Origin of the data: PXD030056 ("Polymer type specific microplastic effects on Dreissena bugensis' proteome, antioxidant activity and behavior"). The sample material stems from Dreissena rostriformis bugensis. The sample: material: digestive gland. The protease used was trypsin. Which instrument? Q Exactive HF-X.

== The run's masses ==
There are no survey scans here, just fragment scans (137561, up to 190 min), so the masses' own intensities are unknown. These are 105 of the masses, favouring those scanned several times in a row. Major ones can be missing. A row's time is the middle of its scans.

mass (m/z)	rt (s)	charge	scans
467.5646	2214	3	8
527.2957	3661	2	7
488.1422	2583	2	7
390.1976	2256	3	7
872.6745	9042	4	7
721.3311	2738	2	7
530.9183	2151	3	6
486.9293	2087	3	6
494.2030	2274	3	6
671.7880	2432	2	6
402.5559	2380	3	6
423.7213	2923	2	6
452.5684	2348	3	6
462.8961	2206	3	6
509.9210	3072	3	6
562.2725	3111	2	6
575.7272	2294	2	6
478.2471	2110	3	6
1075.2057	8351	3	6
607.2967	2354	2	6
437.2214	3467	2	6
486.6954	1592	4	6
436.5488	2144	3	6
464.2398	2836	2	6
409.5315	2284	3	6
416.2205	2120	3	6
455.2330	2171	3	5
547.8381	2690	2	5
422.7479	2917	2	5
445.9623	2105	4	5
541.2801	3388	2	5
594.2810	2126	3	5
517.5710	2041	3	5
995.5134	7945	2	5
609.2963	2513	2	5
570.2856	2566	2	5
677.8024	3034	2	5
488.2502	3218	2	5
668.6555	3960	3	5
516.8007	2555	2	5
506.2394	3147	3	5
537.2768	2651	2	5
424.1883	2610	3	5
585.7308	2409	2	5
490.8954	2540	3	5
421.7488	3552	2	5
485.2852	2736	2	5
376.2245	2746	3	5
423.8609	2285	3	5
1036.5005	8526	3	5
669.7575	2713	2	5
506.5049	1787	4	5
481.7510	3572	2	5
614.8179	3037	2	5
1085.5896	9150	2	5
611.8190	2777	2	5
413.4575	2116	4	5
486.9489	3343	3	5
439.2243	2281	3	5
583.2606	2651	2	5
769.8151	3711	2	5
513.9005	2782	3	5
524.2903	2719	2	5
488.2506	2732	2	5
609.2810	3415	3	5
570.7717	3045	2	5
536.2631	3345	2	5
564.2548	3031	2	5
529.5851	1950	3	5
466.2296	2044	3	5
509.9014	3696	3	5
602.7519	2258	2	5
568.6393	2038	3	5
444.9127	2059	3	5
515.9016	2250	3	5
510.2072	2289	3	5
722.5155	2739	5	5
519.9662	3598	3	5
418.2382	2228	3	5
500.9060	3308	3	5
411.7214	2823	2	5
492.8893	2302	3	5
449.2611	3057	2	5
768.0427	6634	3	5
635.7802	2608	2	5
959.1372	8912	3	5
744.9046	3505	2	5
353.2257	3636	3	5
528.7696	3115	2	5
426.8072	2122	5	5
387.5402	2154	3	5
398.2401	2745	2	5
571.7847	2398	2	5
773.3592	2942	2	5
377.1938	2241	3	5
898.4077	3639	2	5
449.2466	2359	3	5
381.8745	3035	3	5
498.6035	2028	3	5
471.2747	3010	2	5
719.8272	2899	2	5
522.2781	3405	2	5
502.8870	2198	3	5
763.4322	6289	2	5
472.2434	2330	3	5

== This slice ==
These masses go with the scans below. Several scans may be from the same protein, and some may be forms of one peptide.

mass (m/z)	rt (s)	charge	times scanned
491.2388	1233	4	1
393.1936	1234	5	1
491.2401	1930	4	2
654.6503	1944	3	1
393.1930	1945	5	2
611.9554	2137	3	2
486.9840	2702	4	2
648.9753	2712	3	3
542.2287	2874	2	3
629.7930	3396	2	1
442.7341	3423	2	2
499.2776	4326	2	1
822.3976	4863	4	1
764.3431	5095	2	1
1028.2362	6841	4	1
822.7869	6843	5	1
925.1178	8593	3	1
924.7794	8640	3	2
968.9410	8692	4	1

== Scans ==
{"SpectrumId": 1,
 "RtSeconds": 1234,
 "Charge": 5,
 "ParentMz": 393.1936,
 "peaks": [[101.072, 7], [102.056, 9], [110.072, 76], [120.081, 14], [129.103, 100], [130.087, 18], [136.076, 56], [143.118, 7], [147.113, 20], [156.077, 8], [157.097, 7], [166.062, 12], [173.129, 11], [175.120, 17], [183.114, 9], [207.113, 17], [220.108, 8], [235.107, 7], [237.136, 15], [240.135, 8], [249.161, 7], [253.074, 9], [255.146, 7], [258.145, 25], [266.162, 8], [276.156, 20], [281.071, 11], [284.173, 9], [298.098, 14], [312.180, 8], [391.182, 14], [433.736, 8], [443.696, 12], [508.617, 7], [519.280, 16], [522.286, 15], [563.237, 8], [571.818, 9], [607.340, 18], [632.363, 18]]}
First choice: C[+57.0215]HDGSKPSQVAYLKDEK, probable
Source protein: Coronin (DPMN_178952, A0A9D4EDQ1, Dreissena polymorpha)
Explained peaks: 101.072 is immonium Q, 102.056 is immonium E, 110.072 is immonium H, 129.103 is y1-H2O, 130.087 is y1-NH3, 136.076 is immonium Y, 147.113 is y1, 207.113 is internal AY-CO, 235.107 is internal AY, 258.145 is y2-H2O, 276.156 is y2, 298.098 is b2, 391.182 is y3, 433.736 is y7^2, 519.280 is y4, 632.363 is y5

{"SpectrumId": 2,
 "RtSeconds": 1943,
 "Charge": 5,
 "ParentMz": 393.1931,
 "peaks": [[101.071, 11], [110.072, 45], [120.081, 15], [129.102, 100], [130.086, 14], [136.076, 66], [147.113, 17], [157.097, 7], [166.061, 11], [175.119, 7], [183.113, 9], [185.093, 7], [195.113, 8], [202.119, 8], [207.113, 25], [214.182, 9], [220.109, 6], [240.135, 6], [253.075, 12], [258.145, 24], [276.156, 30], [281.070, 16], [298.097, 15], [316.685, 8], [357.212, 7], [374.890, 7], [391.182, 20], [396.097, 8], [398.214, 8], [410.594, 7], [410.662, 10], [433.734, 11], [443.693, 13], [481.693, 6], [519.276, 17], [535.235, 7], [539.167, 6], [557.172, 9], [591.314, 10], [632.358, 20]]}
The same precursor as scan 1, but 12 min later. Recurring here: scan 1's b2, y1, y2, y3, y4, y5 and y7^2.
First choice: C[+57.0215]HDGSKPSQVAYLKDEK, confident
Source protein: Coronin (DPMN_178952, A0A9D4EDQ1, Dreissena polymorpha)
Explained peaks: 101.071 is immonium Q, 110.072 is immonium H, 129.102 is y1-H2O, 130.086 is y1-NH3, 136.076 is immonium Y, 147.113 is y1, 157.097 is internal PS-CO, 185.093 is internal PS, 258.145 is y2-H2O, 276.156 is y2, 298.097 is b2, 316.685 is y5^2, 357.212 is internal LKD, 391.182 is y3, 398.214 is y6^2, 433.734 is y7^2, 519.276 is y4, 539.167 is b5-H2O, 557.172 is b5, 632.358 is y5

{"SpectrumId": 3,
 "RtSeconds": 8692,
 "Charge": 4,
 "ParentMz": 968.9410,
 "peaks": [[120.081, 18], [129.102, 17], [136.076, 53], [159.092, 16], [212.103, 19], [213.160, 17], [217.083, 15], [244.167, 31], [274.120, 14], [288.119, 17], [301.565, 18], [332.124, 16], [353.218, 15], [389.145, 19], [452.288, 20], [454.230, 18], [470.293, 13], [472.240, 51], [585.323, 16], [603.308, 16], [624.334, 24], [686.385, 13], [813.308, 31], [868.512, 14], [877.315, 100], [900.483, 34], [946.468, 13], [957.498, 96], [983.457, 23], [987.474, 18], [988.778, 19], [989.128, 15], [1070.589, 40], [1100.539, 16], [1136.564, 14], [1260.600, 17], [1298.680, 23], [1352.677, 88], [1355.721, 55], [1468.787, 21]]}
First choice: EGYGLSWNPNMN[+0.9840]GHLLSASDDHTIC[+57.0215]LWDINTNPK selected as M+2, possible / EGYGLSWN[+0.9840]PNMNGHLLSASDDHTIC[+57.0215]LWDINTNPK selected as M+2, unlikely / EGYGLSWNPN[+0.9840]MNGHLLSASDDHTIC[+57.0215]LWDINTNPK selected as M+2, unlikely
Source protein: Histone-binding protein RBBP4-like N-terminal domain-containing protein (DPMN_054108, A0A9D4CNW6, Dreissena polymorpha), if the peptide is right
Explained peaks, taking the likeliest candidate: 129.102 is y1-H2O, 136.076 is immonium Y, 159.092 is immonium W, 244.167 is y2, 332.124 is b3-H2O, 389.145 is b4-H2O, 686.385 is y6, 987.474 is y8, 988.778 is y26^3, 1100.539 is y19^2, 1260.600 is y10

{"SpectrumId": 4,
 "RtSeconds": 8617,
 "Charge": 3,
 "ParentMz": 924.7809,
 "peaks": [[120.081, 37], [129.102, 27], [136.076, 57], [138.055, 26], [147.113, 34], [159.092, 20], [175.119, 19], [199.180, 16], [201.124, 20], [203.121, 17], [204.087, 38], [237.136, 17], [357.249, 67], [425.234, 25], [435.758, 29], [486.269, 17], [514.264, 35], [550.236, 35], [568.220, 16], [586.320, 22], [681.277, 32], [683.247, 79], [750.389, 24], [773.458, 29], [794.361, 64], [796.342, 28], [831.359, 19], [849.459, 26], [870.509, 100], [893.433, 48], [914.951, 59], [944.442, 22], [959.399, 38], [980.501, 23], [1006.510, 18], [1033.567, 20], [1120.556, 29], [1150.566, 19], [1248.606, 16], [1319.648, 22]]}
First choice: WTDEELGIPPDEEDIYPPGYVPLK, probable
Source protein: Uncharacterized protein (DPMN_051985, A0A9D4HNW0, Dreissena polymorpha)
Explained peaks: 129.102 is y1-H2O, 136.076 is immonium Y, 147.113 is y1, 159.092 is immonium W, 357.249 is y3, 435.758 is y8^2, 514.264 is internal PPGYV, 773.458 is y7, 831.359 is b7, 870.509 is y8, 914.951 is y16^2, 944.442 is b8, 1033.567 is y9
Probable co-eluting peptide: HVITGQNVMSTITAAQNLVLMC[+57.0215]SQR/3 at m/z 924.80, with 175.119 is y1, 237.136 is b2, 681.277 is y5, 750.389 is b7, 794.361 is y6, 849.459 is b8, 893.433 is y7, 980.501 is b9, 1120.556 is y9, 1319.648 is y11

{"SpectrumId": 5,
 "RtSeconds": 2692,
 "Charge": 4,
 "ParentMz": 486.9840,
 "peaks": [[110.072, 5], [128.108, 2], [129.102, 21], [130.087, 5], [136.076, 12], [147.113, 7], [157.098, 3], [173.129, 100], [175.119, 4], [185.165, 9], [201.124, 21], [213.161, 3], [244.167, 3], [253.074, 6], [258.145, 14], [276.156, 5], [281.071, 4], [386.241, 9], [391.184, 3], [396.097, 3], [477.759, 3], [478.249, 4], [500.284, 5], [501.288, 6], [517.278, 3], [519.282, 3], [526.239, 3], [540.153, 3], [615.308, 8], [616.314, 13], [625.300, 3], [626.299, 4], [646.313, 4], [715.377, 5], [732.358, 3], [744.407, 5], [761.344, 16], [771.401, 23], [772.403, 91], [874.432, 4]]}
First choice: C[+39.9949]HDGSKPSQVAYLKDEK, possible
Source protein: Coronin (DPMN_178952, A0A9D4EDQ1, Dreissena polymorpha), if the peptide is right
Explained peaks: 110.072 is immonium H, 129.102 is y1-H2O, 130.087 is y1-NH3, 136.076 is immonium Y, 147.113 is y1, 253.074 is a2, 258.145 is y2-H2O, 276.156 is y2, 281.071 is b2, 391.184 is y3, 396.097 is b3, 517.278 is y14^3, 519.282 is y4, 540.153 is b5

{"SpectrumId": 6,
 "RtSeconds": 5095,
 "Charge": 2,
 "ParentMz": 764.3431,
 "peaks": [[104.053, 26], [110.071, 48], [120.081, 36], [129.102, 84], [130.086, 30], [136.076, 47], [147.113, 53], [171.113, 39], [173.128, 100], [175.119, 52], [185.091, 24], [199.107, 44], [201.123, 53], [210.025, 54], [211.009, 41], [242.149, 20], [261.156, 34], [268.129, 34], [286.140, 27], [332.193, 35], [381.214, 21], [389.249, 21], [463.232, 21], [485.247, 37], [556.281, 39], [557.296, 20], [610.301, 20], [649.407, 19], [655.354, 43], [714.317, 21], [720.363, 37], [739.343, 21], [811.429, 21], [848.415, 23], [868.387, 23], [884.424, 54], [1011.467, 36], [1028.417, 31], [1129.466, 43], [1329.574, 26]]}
First choice: TPSLTC[+57.0215]EEFMAGGK, confident
Source protein: Coronin (DPMN_178952, A0A9D4EDQ1, Dreissena polymorpha)
Explained peaks: 104.053 is immonium M, 120.081 is immonium F, 129.102 is y1-H2O, 130.086 is y1-NH3, 147.113 is y1, 171.113 is a2, 199.107 is b2, 261.156 is y3, 268.129 is b3-H2O, 286.140 is b3, 332.193 is y4, 381.214 is b4-H2O, 463.232 is y5, 610.301 is y6, 739.343 is y7, 868.387 is y8, 1028.417 is y9, 1129.466 is y10, 1329.574 is y12

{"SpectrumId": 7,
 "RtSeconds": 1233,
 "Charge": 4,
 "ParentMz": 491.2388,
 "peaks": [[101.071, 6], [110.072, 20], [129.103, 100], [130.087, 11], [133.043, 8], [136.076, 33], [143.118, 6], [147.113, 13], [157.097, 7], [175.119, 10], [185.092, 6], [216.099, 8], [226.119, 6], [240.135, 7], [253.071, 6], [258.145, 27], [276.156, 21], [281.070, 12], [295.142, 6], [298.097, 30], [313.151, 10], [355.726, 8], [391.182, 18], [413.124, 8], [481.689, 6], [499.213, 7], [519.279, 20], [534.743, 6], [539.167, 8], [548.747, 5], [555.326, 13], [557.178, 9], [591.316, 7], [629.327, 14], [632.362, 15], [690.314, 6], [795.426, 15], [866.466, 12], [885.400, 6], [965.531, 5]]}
The same neutral mass as scan 2, at another charge, but 12 min earlier. Recurring here: scan 2's b2, b5, y1, y2, y3, y4 and y5.
First choice: C[+57.0215]HDGSKPSQVAYLKDEK, confident
Source protein: Coronin (DPMN_178952, A0A9D4EDQ1, Dreissena polymorpha)
Explained peaks: 101.071 is immonium Q, 110.072 is immonium H, 129.103 is y1-H2O, 130.087 is y1-NH3, 133.043 is a1, 136.076 is immonium Y, 147.113 is y1, 157.097 is internal PS-CO, 185.092 is internal PS, 216.099 is internal SQ, 258.145 is y2-H2O, 276.156 is y2, 295.142 is internal PSQ-H2O, 298.097 is b2, 313.151 is internal PSQ, 391.182 is y3, 413.124 is b3, 499.213 is b9^2, 519.279 is y4, 539.167 is b5-H2O, 548.747 is b10^2, 557.178 is b5, 632.362 is y5, 795.426 is y6, 866.466 is y7, 965.531 is y8

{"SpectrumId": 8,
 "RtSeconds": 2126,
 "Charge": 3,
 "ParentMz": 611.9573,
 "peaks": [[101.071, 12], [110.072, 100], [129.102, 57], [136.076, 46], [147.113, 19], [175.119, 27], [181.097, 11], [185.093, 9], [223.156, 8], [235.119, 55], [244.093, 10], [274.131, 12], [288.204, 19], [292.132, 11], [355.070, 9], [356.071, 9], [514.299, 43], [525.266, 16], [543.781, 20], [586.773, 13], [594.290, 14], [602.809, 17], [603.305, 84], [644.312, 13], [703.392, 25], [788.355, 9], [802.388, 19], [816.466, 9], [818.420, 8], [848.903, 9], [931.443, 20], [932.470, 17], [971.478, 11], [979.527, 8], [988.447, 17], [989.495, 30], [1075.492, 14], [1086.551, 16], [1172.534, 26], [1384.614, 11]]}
First choice: HPSKPDPSGEC[+57.0215]QPELR, confident
Source protein: Histone-binding protein RBBP4-like N-terminal domain-containing protein (DPMN_054108, A0A9D4CNW6, Dreissena polymorpha)
Explained peaks: 101.071 is immonium Q, 110.072 is immonium H, 175.119 is y1, 185.093 is internal PS, 235.119 is b2, 288.204 is y2, 514.299 is y4, 525.266 is internal PSKPD, 586.773 is y10^2, 644.312 is b6-H2O, 802.388 is y6, 848.903 is y15^2, 931.443 is y7, 988.447 is y8, 1075.492 is y9, 1172.534 is y10, 1384.614 is y12

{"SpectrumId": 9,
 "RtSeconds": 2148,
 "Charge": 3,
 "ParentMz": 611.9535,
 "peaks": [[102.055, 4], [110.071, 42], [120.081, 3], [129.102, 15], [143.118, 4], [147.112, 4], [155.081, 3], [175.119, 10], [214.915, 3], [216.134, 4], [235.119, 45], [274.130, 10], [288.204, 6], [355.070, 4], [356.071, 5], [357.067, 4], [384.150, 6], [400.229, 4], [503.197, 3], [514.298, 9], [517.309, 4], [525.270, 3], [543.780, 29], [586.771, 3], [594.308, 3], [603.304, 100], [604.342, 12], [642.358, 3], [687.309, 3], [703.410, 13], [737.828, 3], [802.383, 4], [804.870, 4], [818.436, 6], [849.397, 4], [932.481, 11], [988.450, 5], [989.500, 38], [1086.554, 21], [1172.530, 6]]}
The same precursor as scan 8 and at about the same time. The peaks in common include that scan's b2, y1, y2, y4, y6, y8, y10 and y10^2.
First choice: HPSKPDPSGEC[+57.0215]QPELR, confident
Source protein: Histone-binding protein RBBP4-like N-terminal domain-containing protein (DPMN_054108, A0A9D4CNW6, Dreissena polymorpha)
Explained peaks: 102.055 is immonium E, 110.071 is immonium H, 175.119 is y1, 235.119 is b2, 288.204 is y2, 514.298 is y4, 525.270 is internal PSKPD, 586.771 is y10^2, 642.358 is y5, 802.383 is y6, 988.450 is y8, 1172.530 is y10

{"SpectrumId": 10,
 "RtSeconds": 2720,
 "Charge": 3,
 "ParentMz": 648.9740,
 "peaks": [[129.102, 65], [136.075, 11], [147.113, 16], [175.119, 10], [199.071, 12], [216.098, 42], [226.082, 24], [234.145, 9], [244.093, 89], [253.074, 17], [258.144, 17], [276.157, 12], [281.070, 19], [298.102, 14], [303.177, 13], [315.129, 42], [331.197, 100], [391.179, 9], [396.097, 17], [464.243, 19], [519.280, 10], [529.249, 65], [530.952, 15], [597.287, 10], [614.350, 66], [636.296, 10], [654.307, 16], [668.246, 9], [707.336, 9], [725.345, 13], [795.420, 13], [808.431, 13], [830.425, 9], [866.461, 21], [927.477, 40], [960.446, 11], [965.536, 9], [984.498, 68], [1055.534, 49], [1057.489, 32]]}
Against scan 7, this peptide measures about 17.03 Da lighter. Shared peaks include scan 7's y1, y2, y3, y4, y6, y7 and y8. Shifted by that mass: that scan's b2 to 281.070, b3 to 396.097.
First choice: C[+39.9949]HDGSKPSQVAYLKDEK, likely
Source protein: Coronin (DPMN_178952, A0A9D4EDQ1, Dreissena polymorpha), if the peptide is right
Explained peaks: 129.102 is y1-H2O, 136.075 is immonium Y, 147.113 is y1, 253.074 is a2, 258.144 is y2-H2O, 276.157 is y2, 281.070 is b2, 391.179 is y3, 396.097 is b3, 519.280 is y4, 614.350 is y5-H2O, 668.246 is b6, 795.420 is y6, 866.461 is y7, 965.536 is y8

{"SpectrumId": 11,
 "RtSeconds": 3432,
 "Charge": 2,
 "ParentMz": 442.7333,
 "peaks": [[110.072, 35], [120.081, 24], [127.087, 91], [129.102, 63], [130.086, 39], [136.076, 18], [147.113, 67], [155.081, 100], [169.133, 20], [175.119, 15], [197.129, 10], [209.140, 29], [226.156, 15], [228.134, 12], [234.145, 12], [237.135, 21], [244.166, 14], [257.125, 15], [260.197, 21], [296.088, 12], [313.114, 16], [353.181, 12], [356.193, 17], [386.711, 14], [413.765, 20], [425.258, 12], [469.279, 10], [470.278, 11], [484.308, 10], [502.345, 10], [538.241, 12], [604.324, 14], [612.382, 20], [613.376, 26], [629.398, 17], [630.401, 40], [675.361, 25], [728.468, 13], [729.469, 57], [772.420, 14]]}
First choice: HVWDLSK, confident
Source protein: Histone-binding protein RBBP4-like N-terminal domain-containing protein (DPMN_054108, A0A9D4CNW6, Dreissena polymorpha)
Explained peaks: 110.072 is immonium H, 129.102 is y1-H2O, 130.086 is y1-NH3, 147.113 is y1, 209.140 is a2, 234.145 is y2, 237.135 is b2, 538.241 is b4

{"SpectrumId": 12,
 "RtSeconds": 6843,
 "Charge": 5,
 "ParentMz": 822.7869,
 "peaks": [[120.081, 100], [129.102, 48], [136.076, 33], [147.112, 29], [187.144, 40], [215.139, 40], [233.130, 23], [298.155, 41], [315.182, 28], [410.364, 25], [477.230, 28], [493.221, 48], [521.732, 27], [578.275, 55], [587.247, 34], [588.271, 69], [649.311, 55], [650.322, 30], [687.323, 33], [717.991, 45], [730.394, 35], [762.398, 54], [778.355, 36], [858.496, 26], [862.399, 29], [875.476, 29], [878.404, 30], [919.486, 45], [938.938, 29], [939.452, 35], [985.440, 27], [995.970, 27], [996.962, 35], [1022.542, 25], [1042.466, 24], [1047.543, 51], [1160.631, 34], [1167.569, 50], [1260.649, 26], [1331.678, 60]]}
First choice: SNNTSKPSHTVDAHTAEVNC[+57.0215]LSFNPYSEFILATGSADK, possible
Source protein: Histone-binding protein RBBP4-like N-terminal domain-containing protein (DPMN_054108, A0A9D4CNW6, Dreissena polymorpha), if the peptide is right
Explained peaks: 120.081 is immonium F, 129.102 is y1-H2O, 136.076 is immonium Y, 147.112 is y1, 477.230 is y5, 578.275 is y6, 649.311 is y7, 762.398 is y8, 875.476 is y9, 938.938 is b18^2, 995.970 is b19^2, 1022.542 is y10

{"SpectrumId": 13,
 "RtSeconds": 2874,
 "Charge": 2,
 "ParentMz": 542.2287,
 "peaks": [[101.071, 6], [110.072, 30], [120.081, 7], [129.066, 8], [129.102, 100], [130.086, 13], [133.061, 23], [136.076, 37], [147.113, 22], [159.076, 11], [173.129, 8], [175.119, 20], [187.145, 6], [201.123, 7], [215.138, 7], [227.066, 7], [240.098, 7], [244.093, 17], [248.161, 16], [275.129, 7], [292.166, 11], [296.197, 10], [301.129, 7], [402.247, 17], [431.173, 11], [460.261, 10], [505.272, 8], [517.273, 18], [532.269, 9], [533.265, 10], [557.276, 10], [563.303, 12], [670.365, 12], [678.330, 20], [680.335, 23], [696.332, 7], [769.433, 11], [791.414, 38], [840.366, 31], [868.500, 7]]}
First choice: DQC[+57.0215]YDNIR, confident
Source protein: Coronin (DPMN_178952, A0A9D4EDQ1, Dreissena polymorpha)
Explained peaks: 101.071 is immonium Q, 136.076 is immonium Y, 175.119 is y1, 227.066 is b2-NH3, 244.093 is b2, 402.247 is y3, 517.273 is y4, 680.335 is y5, 840.366 is y6

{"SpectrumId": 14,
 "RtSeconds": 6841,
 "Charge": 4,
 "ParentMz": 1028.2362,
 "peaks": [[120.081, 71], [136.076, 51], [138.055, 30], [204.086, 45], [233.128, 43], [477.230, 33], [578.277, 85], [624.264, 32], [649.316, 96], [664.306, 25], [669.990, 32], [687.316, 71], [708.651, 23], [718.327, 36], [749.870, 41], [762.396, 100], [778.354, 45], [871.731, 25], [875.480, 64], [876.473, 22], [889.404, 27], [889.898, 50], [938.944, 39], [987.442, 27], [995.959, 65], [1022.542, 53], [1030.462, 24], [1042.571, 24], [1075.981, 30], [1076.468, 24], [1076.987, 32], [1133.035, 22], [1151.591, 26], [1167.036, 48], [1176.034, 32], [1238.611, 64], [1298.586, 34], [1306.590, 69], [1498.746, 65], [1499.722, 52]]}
First choice: SNNTSKPSHTVDAHTAEVNC[+57.0215]LSFNPYSEFILATGSADK, probable
Source protein: Histone-binding protein RBBP4-like N-terminal domain-containing protein (DPMN_054108, A0A9D4CNW6, Dreissena polymorpha)
Explained peaks: 120.081 is immonium F, 136.076 is immonium Y, 477.230 is y5, 578.277 is y6, 624.264 is internal PYSEF, 649.316 is y7, 664.306 is b19^3, 749.870 is y14^2, 762.396 is y8, 875.480 is y9, 889.404 is b17^2, 889.898 is b17^2 M+1, 938.944 is b18^2, 987.442 is b19-NH3^2, 995.959 is b19^2, 1022.542 is y10, 1075.981 is b20^2, 1151.591 is y11, 1167.036 is b22-H2O^2, 1176.034 is b22^2, 1238.611 is y12, 1306.590 is b24^2, 1498.746 is y14

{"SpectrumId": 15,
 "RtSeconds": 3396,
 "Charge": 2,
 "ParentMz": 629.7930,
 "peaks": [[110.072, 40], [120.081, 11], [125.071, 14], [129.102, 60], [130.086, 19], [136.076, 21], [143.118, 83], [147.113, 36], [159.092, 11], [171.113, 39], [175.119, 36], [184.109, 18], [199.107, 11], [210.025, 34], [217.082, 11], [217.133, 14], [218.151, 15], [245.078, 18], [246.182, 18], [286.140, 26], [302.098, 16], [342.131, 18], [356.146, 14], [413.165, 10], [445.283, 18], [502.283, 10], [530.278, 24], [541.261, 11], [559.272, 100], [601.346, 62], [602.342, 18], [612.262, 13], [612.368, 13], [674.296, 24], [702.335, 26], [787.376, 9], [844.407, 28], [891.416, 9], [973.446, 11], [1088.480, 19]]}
First choice: not identified

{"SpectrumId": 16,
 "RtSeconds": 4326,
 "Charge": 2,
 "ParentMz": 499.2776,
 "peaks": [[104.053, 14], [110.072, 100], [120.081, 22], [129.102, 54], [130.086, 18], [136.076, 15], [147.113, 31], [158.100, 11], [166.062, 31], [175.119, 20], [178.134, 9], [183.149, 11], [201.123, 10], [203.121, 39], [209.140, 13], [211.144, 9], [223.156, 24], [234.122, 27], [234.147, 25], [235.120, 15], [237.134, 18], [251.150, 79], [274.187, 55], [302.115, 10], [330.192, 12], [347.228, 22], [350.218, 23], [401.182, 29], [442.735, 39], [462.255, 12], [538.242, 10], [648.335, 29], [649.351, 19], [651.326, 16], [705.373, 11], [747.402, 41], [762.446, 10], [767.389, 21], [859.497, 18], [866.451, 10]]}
Against scan 11, the neutral mass is about 113.09 Da heavier. Shared peaks include that scan's y1 and y2. Shifted by that mass: scan 11's b2 to 350.218 (b3 here), b4 to 651.326 (b5 here).
First choice: LHVWDLSK, confident
Source protein: Histone-binding protein RBBP4-like N-terminal domain-containing protein (DPMN_054108, A0A9D4CNW6, Dreissena polymorpha)
Explained peaks: 110.072 is immonium H, 129.102 is y1-H2O, 130.086 is y1-NH3, 147.113 is y1, 201.123 is internal LS, 209.140 is internal HV-CO, 223.156 is a2, 234.147 is y2, 237.134 is internal HV, 251.150 is b2, 302.115 is internal WD, 347.228 is y3, 350.218 is b3, 401.182 is internal VWD, 442.735 is y7^2, 462.255 is y4, 538.242 is internal HVWD, 648.335 is y5, 651.326 is b5, 747.402 is y6, 866.451 is y7-H2O

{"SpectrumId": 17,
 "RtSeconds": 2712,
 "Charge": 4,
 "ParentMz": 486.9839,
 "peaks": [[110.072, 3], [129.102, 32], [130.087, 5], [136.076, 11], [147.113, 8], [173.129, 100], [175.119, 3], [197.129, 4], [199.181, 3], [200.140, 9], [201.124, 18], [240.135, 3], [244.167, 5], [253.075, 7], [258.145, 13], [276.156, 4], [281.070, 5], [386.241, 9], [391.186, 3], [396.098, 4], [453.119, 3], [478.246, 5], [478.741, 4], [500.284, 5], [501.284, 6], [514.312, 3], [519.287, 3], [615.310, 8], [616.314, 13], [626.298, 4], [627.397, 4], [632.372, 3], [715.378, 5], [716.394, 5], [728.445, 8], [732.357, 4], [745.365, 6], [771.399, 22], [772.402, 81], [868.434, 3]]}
Compared with scan 7, the neutral mass is about 17.02 Da lighter. Recurring here: scan 7's y1, y2, y3, y4 and y5. Shifted by that mass: that scan's b2 to 281.070, b3 to 396.098.
First choice: C[+39.9949]HDGSKPSQVAYLKDEK, likely
Source protein: Coronin (DPMN_178952, A0A9D4EDQ1, Dreissena polymorpha), if the peptide is right
Explained peaks: 110.072 is immonium H, 129.102 is y1-H2O, 130.087 is y1-NH3, 136.076 is immonium Y, 147.113 is y1, 253.075 is a2, 258.145 is y2-H2O, 276.156 is y2, 281.070 is b2, 391.186 is y3, 396.098 is b3, 453.119 is b4, 519.287 is y4, 632.372 is y5

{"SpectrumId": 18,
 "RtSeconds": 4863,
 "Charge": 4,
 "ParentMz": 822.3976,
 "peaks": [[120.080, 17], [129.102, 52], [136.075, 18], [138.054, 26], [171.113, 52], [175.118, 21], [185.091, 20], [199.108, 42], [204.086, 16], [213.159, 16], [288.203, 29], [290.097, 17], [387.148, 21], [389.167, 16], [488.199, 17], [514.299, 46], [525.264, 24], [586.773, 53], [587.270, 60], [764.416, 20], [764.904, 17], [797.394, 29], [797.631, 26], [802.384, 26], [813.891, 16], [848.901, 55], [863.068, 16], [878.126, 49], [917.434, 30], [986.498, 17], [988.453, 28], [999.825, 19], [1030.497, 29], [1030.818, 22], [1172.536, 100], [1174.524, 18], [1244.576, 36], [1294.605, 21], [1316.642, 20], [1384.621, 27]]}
Against scan 8, this peptide measures about 1452.71 Da heavier. The peaks in common include scan 8's y2, y4, y6, y8, y10, y10^2, y12 and y15^2.
First choice: TPSSDVLVFDYTKHPSKPDPSGEC[+57.0215]QPELR, confident
Source protein: Histone-binding protein RBBP4-like N-terminal domain-containing protein (DPMN_054108, A0A9D4CNW6, Dreissena polymorpha)
Explained peaks: 120.080 is immonium F, 136.075 is immonium Y, 171.113 is a2, 175.118 is y1, 185.091 is internal PS, 199.108 is b2, 213.159 is internal VL, 288.203 is y2, 290.097 is internal SSD, 387.148 is internal PSSD, 389.167 is internal SSDV, 488.199 is b5, 514.299 is y4, 525.264 is internal PSKPD, 586.773 is y10^2, 587.270 is b6, 802.384 is y6, 848.901 is y15^2, 917.434 is y16^2, 988.453 is y8, 1172.536 is y10, 1244.576 is y21^2, 1384.621 is y12

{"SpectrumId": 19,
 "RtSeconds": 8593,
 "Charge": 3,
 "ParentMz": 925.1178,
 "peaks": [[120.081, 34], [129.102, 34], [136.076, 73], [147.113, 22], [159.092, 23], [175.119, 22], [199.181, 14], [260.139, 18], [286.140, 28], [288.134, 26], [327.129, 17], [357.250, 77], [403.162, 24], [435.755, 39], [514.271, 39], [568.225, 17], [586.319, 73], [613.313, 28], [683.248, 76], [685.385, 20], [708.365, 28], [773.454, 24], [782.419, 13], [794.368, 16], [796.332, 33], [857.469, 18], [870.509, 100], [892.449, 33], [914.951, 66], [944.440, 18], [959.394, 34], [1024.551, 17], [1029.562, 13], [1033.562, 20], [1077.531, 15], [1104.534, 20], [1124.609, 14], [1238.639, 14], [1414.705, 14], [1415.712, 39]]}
First choice: WTDEELGIPPDEEDIYPPGYVPLK selected as M+1, probable
Source protein: Uncharacterized protein (DPMN_051985, A0A9D4HNW0, Dreissena polymorpha)
Explained peaks: 129.102 is y1-H2O, 136.076 is immonium Y, 147.113 is y1, 159.092 is immonium W, 260.139 is a2, 288.134 is b2, 357.250 is y3, 403.162 is b3, 435.755 is y8^2, 568.225 is internal PPDEE, 683.248 is internal PPDEED, 773.454 is y7, 870.509 is y8, 914.951 is y16^2, 944.440 is b8, 1033.562 is y9

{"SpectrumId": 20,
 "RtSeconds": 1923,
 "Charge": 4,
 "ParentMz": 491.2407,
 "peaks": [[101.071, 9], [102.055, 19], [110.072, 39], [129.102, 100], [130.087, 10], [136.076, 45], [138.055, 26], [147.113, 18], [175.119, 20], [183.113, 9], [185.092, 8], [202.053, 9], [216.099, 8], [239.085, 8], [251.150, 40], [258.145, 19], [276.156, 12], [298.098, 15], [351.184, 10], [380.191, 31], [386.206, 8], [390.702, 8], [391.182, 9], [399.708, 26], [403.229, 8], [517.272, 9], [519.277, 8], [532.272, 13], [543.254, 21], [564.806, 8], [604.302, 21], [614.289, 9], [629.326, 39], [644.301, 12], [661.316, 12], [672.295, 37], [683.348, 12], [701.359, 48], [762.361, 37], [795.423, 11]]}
The same neutral mass as scan 1, at another charge, but 11 min later. Shared peaks include scan 1's b2, y1, y2, y3 and y4.
First choice: C[+57.0215]HDGSKPSQVAYLKDEK, probable
Source protein: Coronin (DPMN_178952, A0A9D4EDQ1, Dreissena polymorpha)
Explained peaks: 101.071 is immonium Q, 102.055 is immonium E, 110.072 is immonium H, 129.102 is y1-H2O, 130.087 is y1-NH3, 136.076 is immonium Y, 147.113 is y1, 258.145 is y2-H2O, 276.156 is y2, 298.098 is b2, 386.206 is internal SQVA, 391.182 is y3, 519.277 is y4, 795.423 is y6

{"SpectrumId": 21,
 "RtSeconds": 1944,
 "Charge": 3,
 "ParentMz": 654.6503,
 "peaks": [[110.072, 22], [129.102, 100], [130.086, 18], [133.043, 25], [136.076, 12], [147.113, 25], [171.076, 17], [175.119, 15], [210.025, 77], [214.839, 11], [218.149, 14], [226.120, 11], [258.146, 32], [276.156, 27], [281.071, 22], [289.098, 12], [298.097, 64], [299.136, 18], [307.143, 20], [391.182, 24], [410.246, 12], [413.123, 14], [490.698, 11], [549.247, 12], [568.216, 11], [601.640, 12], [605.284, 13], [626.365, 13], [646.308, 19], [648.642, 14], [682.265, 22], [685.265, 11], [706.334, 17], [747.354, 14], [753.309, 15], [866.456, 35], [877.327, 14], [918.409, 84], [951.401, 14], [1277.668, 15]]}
The same neutral mass as scan 2, in a different charge state and at about the same time. The peaks in common include that scan's b2, y1, y2 and y3.
First choice: C[+57.0215]HDGSKPSQVAYLKDEK, probable
Source protein: Coronin (DPMN_178952, A0A9D4EDQ1, Dreissena polymorpha)
Explained peaks: 110.072 is immonium H, 129.102 is y1-H2O, 130.086 is y1-NH3, 133.043 is a1, 136.076 is immonium Y, 147.113 is y1, 258.146 is y2-H2O, 276.156 is y2, 298.097 is b2, 391.182 is y3, 413.123 is b3, 490.698 is b9-NH3^2, 648.642 is prec-H2O^3, 685.265 is b6, 866.456 is y7, 1277.668 is y11

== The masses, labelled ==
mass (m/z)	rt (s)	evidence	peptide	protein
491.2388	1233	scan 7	C[+57.0215]HDGSKPSQVAYLKDEK	Coronin (A0A9D4EDQ1)
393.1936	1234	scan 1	C[+57.0215]HDGSKPSQVAYLKDEK	Coronin (A0A9D4EDQ1)
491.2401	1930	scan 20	C[+57.0215]HDGSKPSQVAYLKDEK	Coronin (A0A9D4EDQ1)
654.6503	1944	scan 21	C[+57.0215]HDGSKPSQVAYLKDEK	Coronin (A0A9D4EDQ1)
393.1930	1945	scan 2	C[+57.0215]HDGSKPSQVAYLKDEK	Coronin (A0A9D4EDQ1)
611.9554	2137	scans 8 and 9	HPSKPDPSGEC[+57.0215]QPELR	Histone-binding protein RBBP4-like N-terminal domain-containing protein (A0A9D4CNW6)
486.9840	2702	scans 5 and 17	C[+39.9949]HDGSKPSQVAYLKDEK (uncertain)	Coronin (A0A9D4EDQ1), if the peptide is right
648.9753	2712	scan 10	C[+39.9949]HDGSKPSQVAYLKDEK (uncertain)	Coronin (A0A9D4EDQ1), if the peptide is right
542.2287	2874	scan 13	DQC[+57.0215]YDNIR	Coronin (A0A9D4EDQ1)
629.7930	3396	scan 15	no label	-
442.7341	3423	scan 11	HVWDLSK	Histone-binding protein RBBP4-like N-terminal domain-containing protein (A0A9D4CNW6)
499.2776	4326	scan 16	LHVWDLSK	Histone-binding protein RBBP4-like N-terminal domain-containing protein (A0A9D4CNW6)
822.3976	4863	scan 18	TPSSDVLVFDYTKHPSKPDPSGEC[+57.0215]QPELR	Histone-binding protein RBBP4-like N-terminal domain-containing protein (A0A9D4CNW6)
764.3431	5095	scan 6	TPSLTC[+57.0215]EEFMAGGK	Coronin (A0A9D4EDQ1)
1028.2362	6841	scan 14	SNNTSKPSHTVDAHTAEVNC[+57.0215]LSFNPYSEFILATGSADK	Histone-binding protein RBBP4-like N-terminal domain-containing protein (A0A9D4CNW6)
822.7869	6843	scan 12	SNNTSKPSHTVDAHTAEVNC[+57.0215]LSFNPYSEFILATGSADK (uncertain)	Histone-binding protein RBBP4-like N-terminal domain-containing protein (A0A9D4CNW6), if the peptide is right
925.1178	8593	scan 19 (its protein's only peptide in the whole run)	WTDEELGIPPDEEDIYPPGYVPLK selected as M+1	Uncharacterized protein (A0A9D4HNW0) (rests on one peptide)
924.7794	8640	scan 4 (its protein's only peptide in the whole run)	WTDEELGIPPDEEDIYPPGYVPLK	Uncharacterized protein (A0A9D4HNW0) (rests on one peptide)
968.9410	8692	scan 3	EGYGLSWNPNMN[+0.9840]GHLLSASDDHTIC[+57.0215]LWDINTNPK selected as M+2 (only a guess)	Histone-binding protein RBBP4-like N-terminal domain-containing protein (A0A9D4CNW6), if the peptide is right

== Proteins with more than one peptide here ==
- Scans 1, 2, 6, 7, 13, 20 and 21: 3 peptides of Coronin (DPMN_178952, A0A9D4EDQ1, Dreissena polymorpha). These scans cover residues 21-28, 214-230 and 369-382 of its 561 residues. Scans 5, 10 and 17 may belong here too.
- Scans 8, 9, 11, 14, 16 and 18: 5 peptides of Histone-binding protein RBBP4-like N-terminal domain-containing protein (DPMN_054108, A0A9D4CNW6, Dreissena polymorpha). These scans cover residues 145-173, 260-297 and 343-350 of its 427 residues. Scans 3 and 12 may belong here too.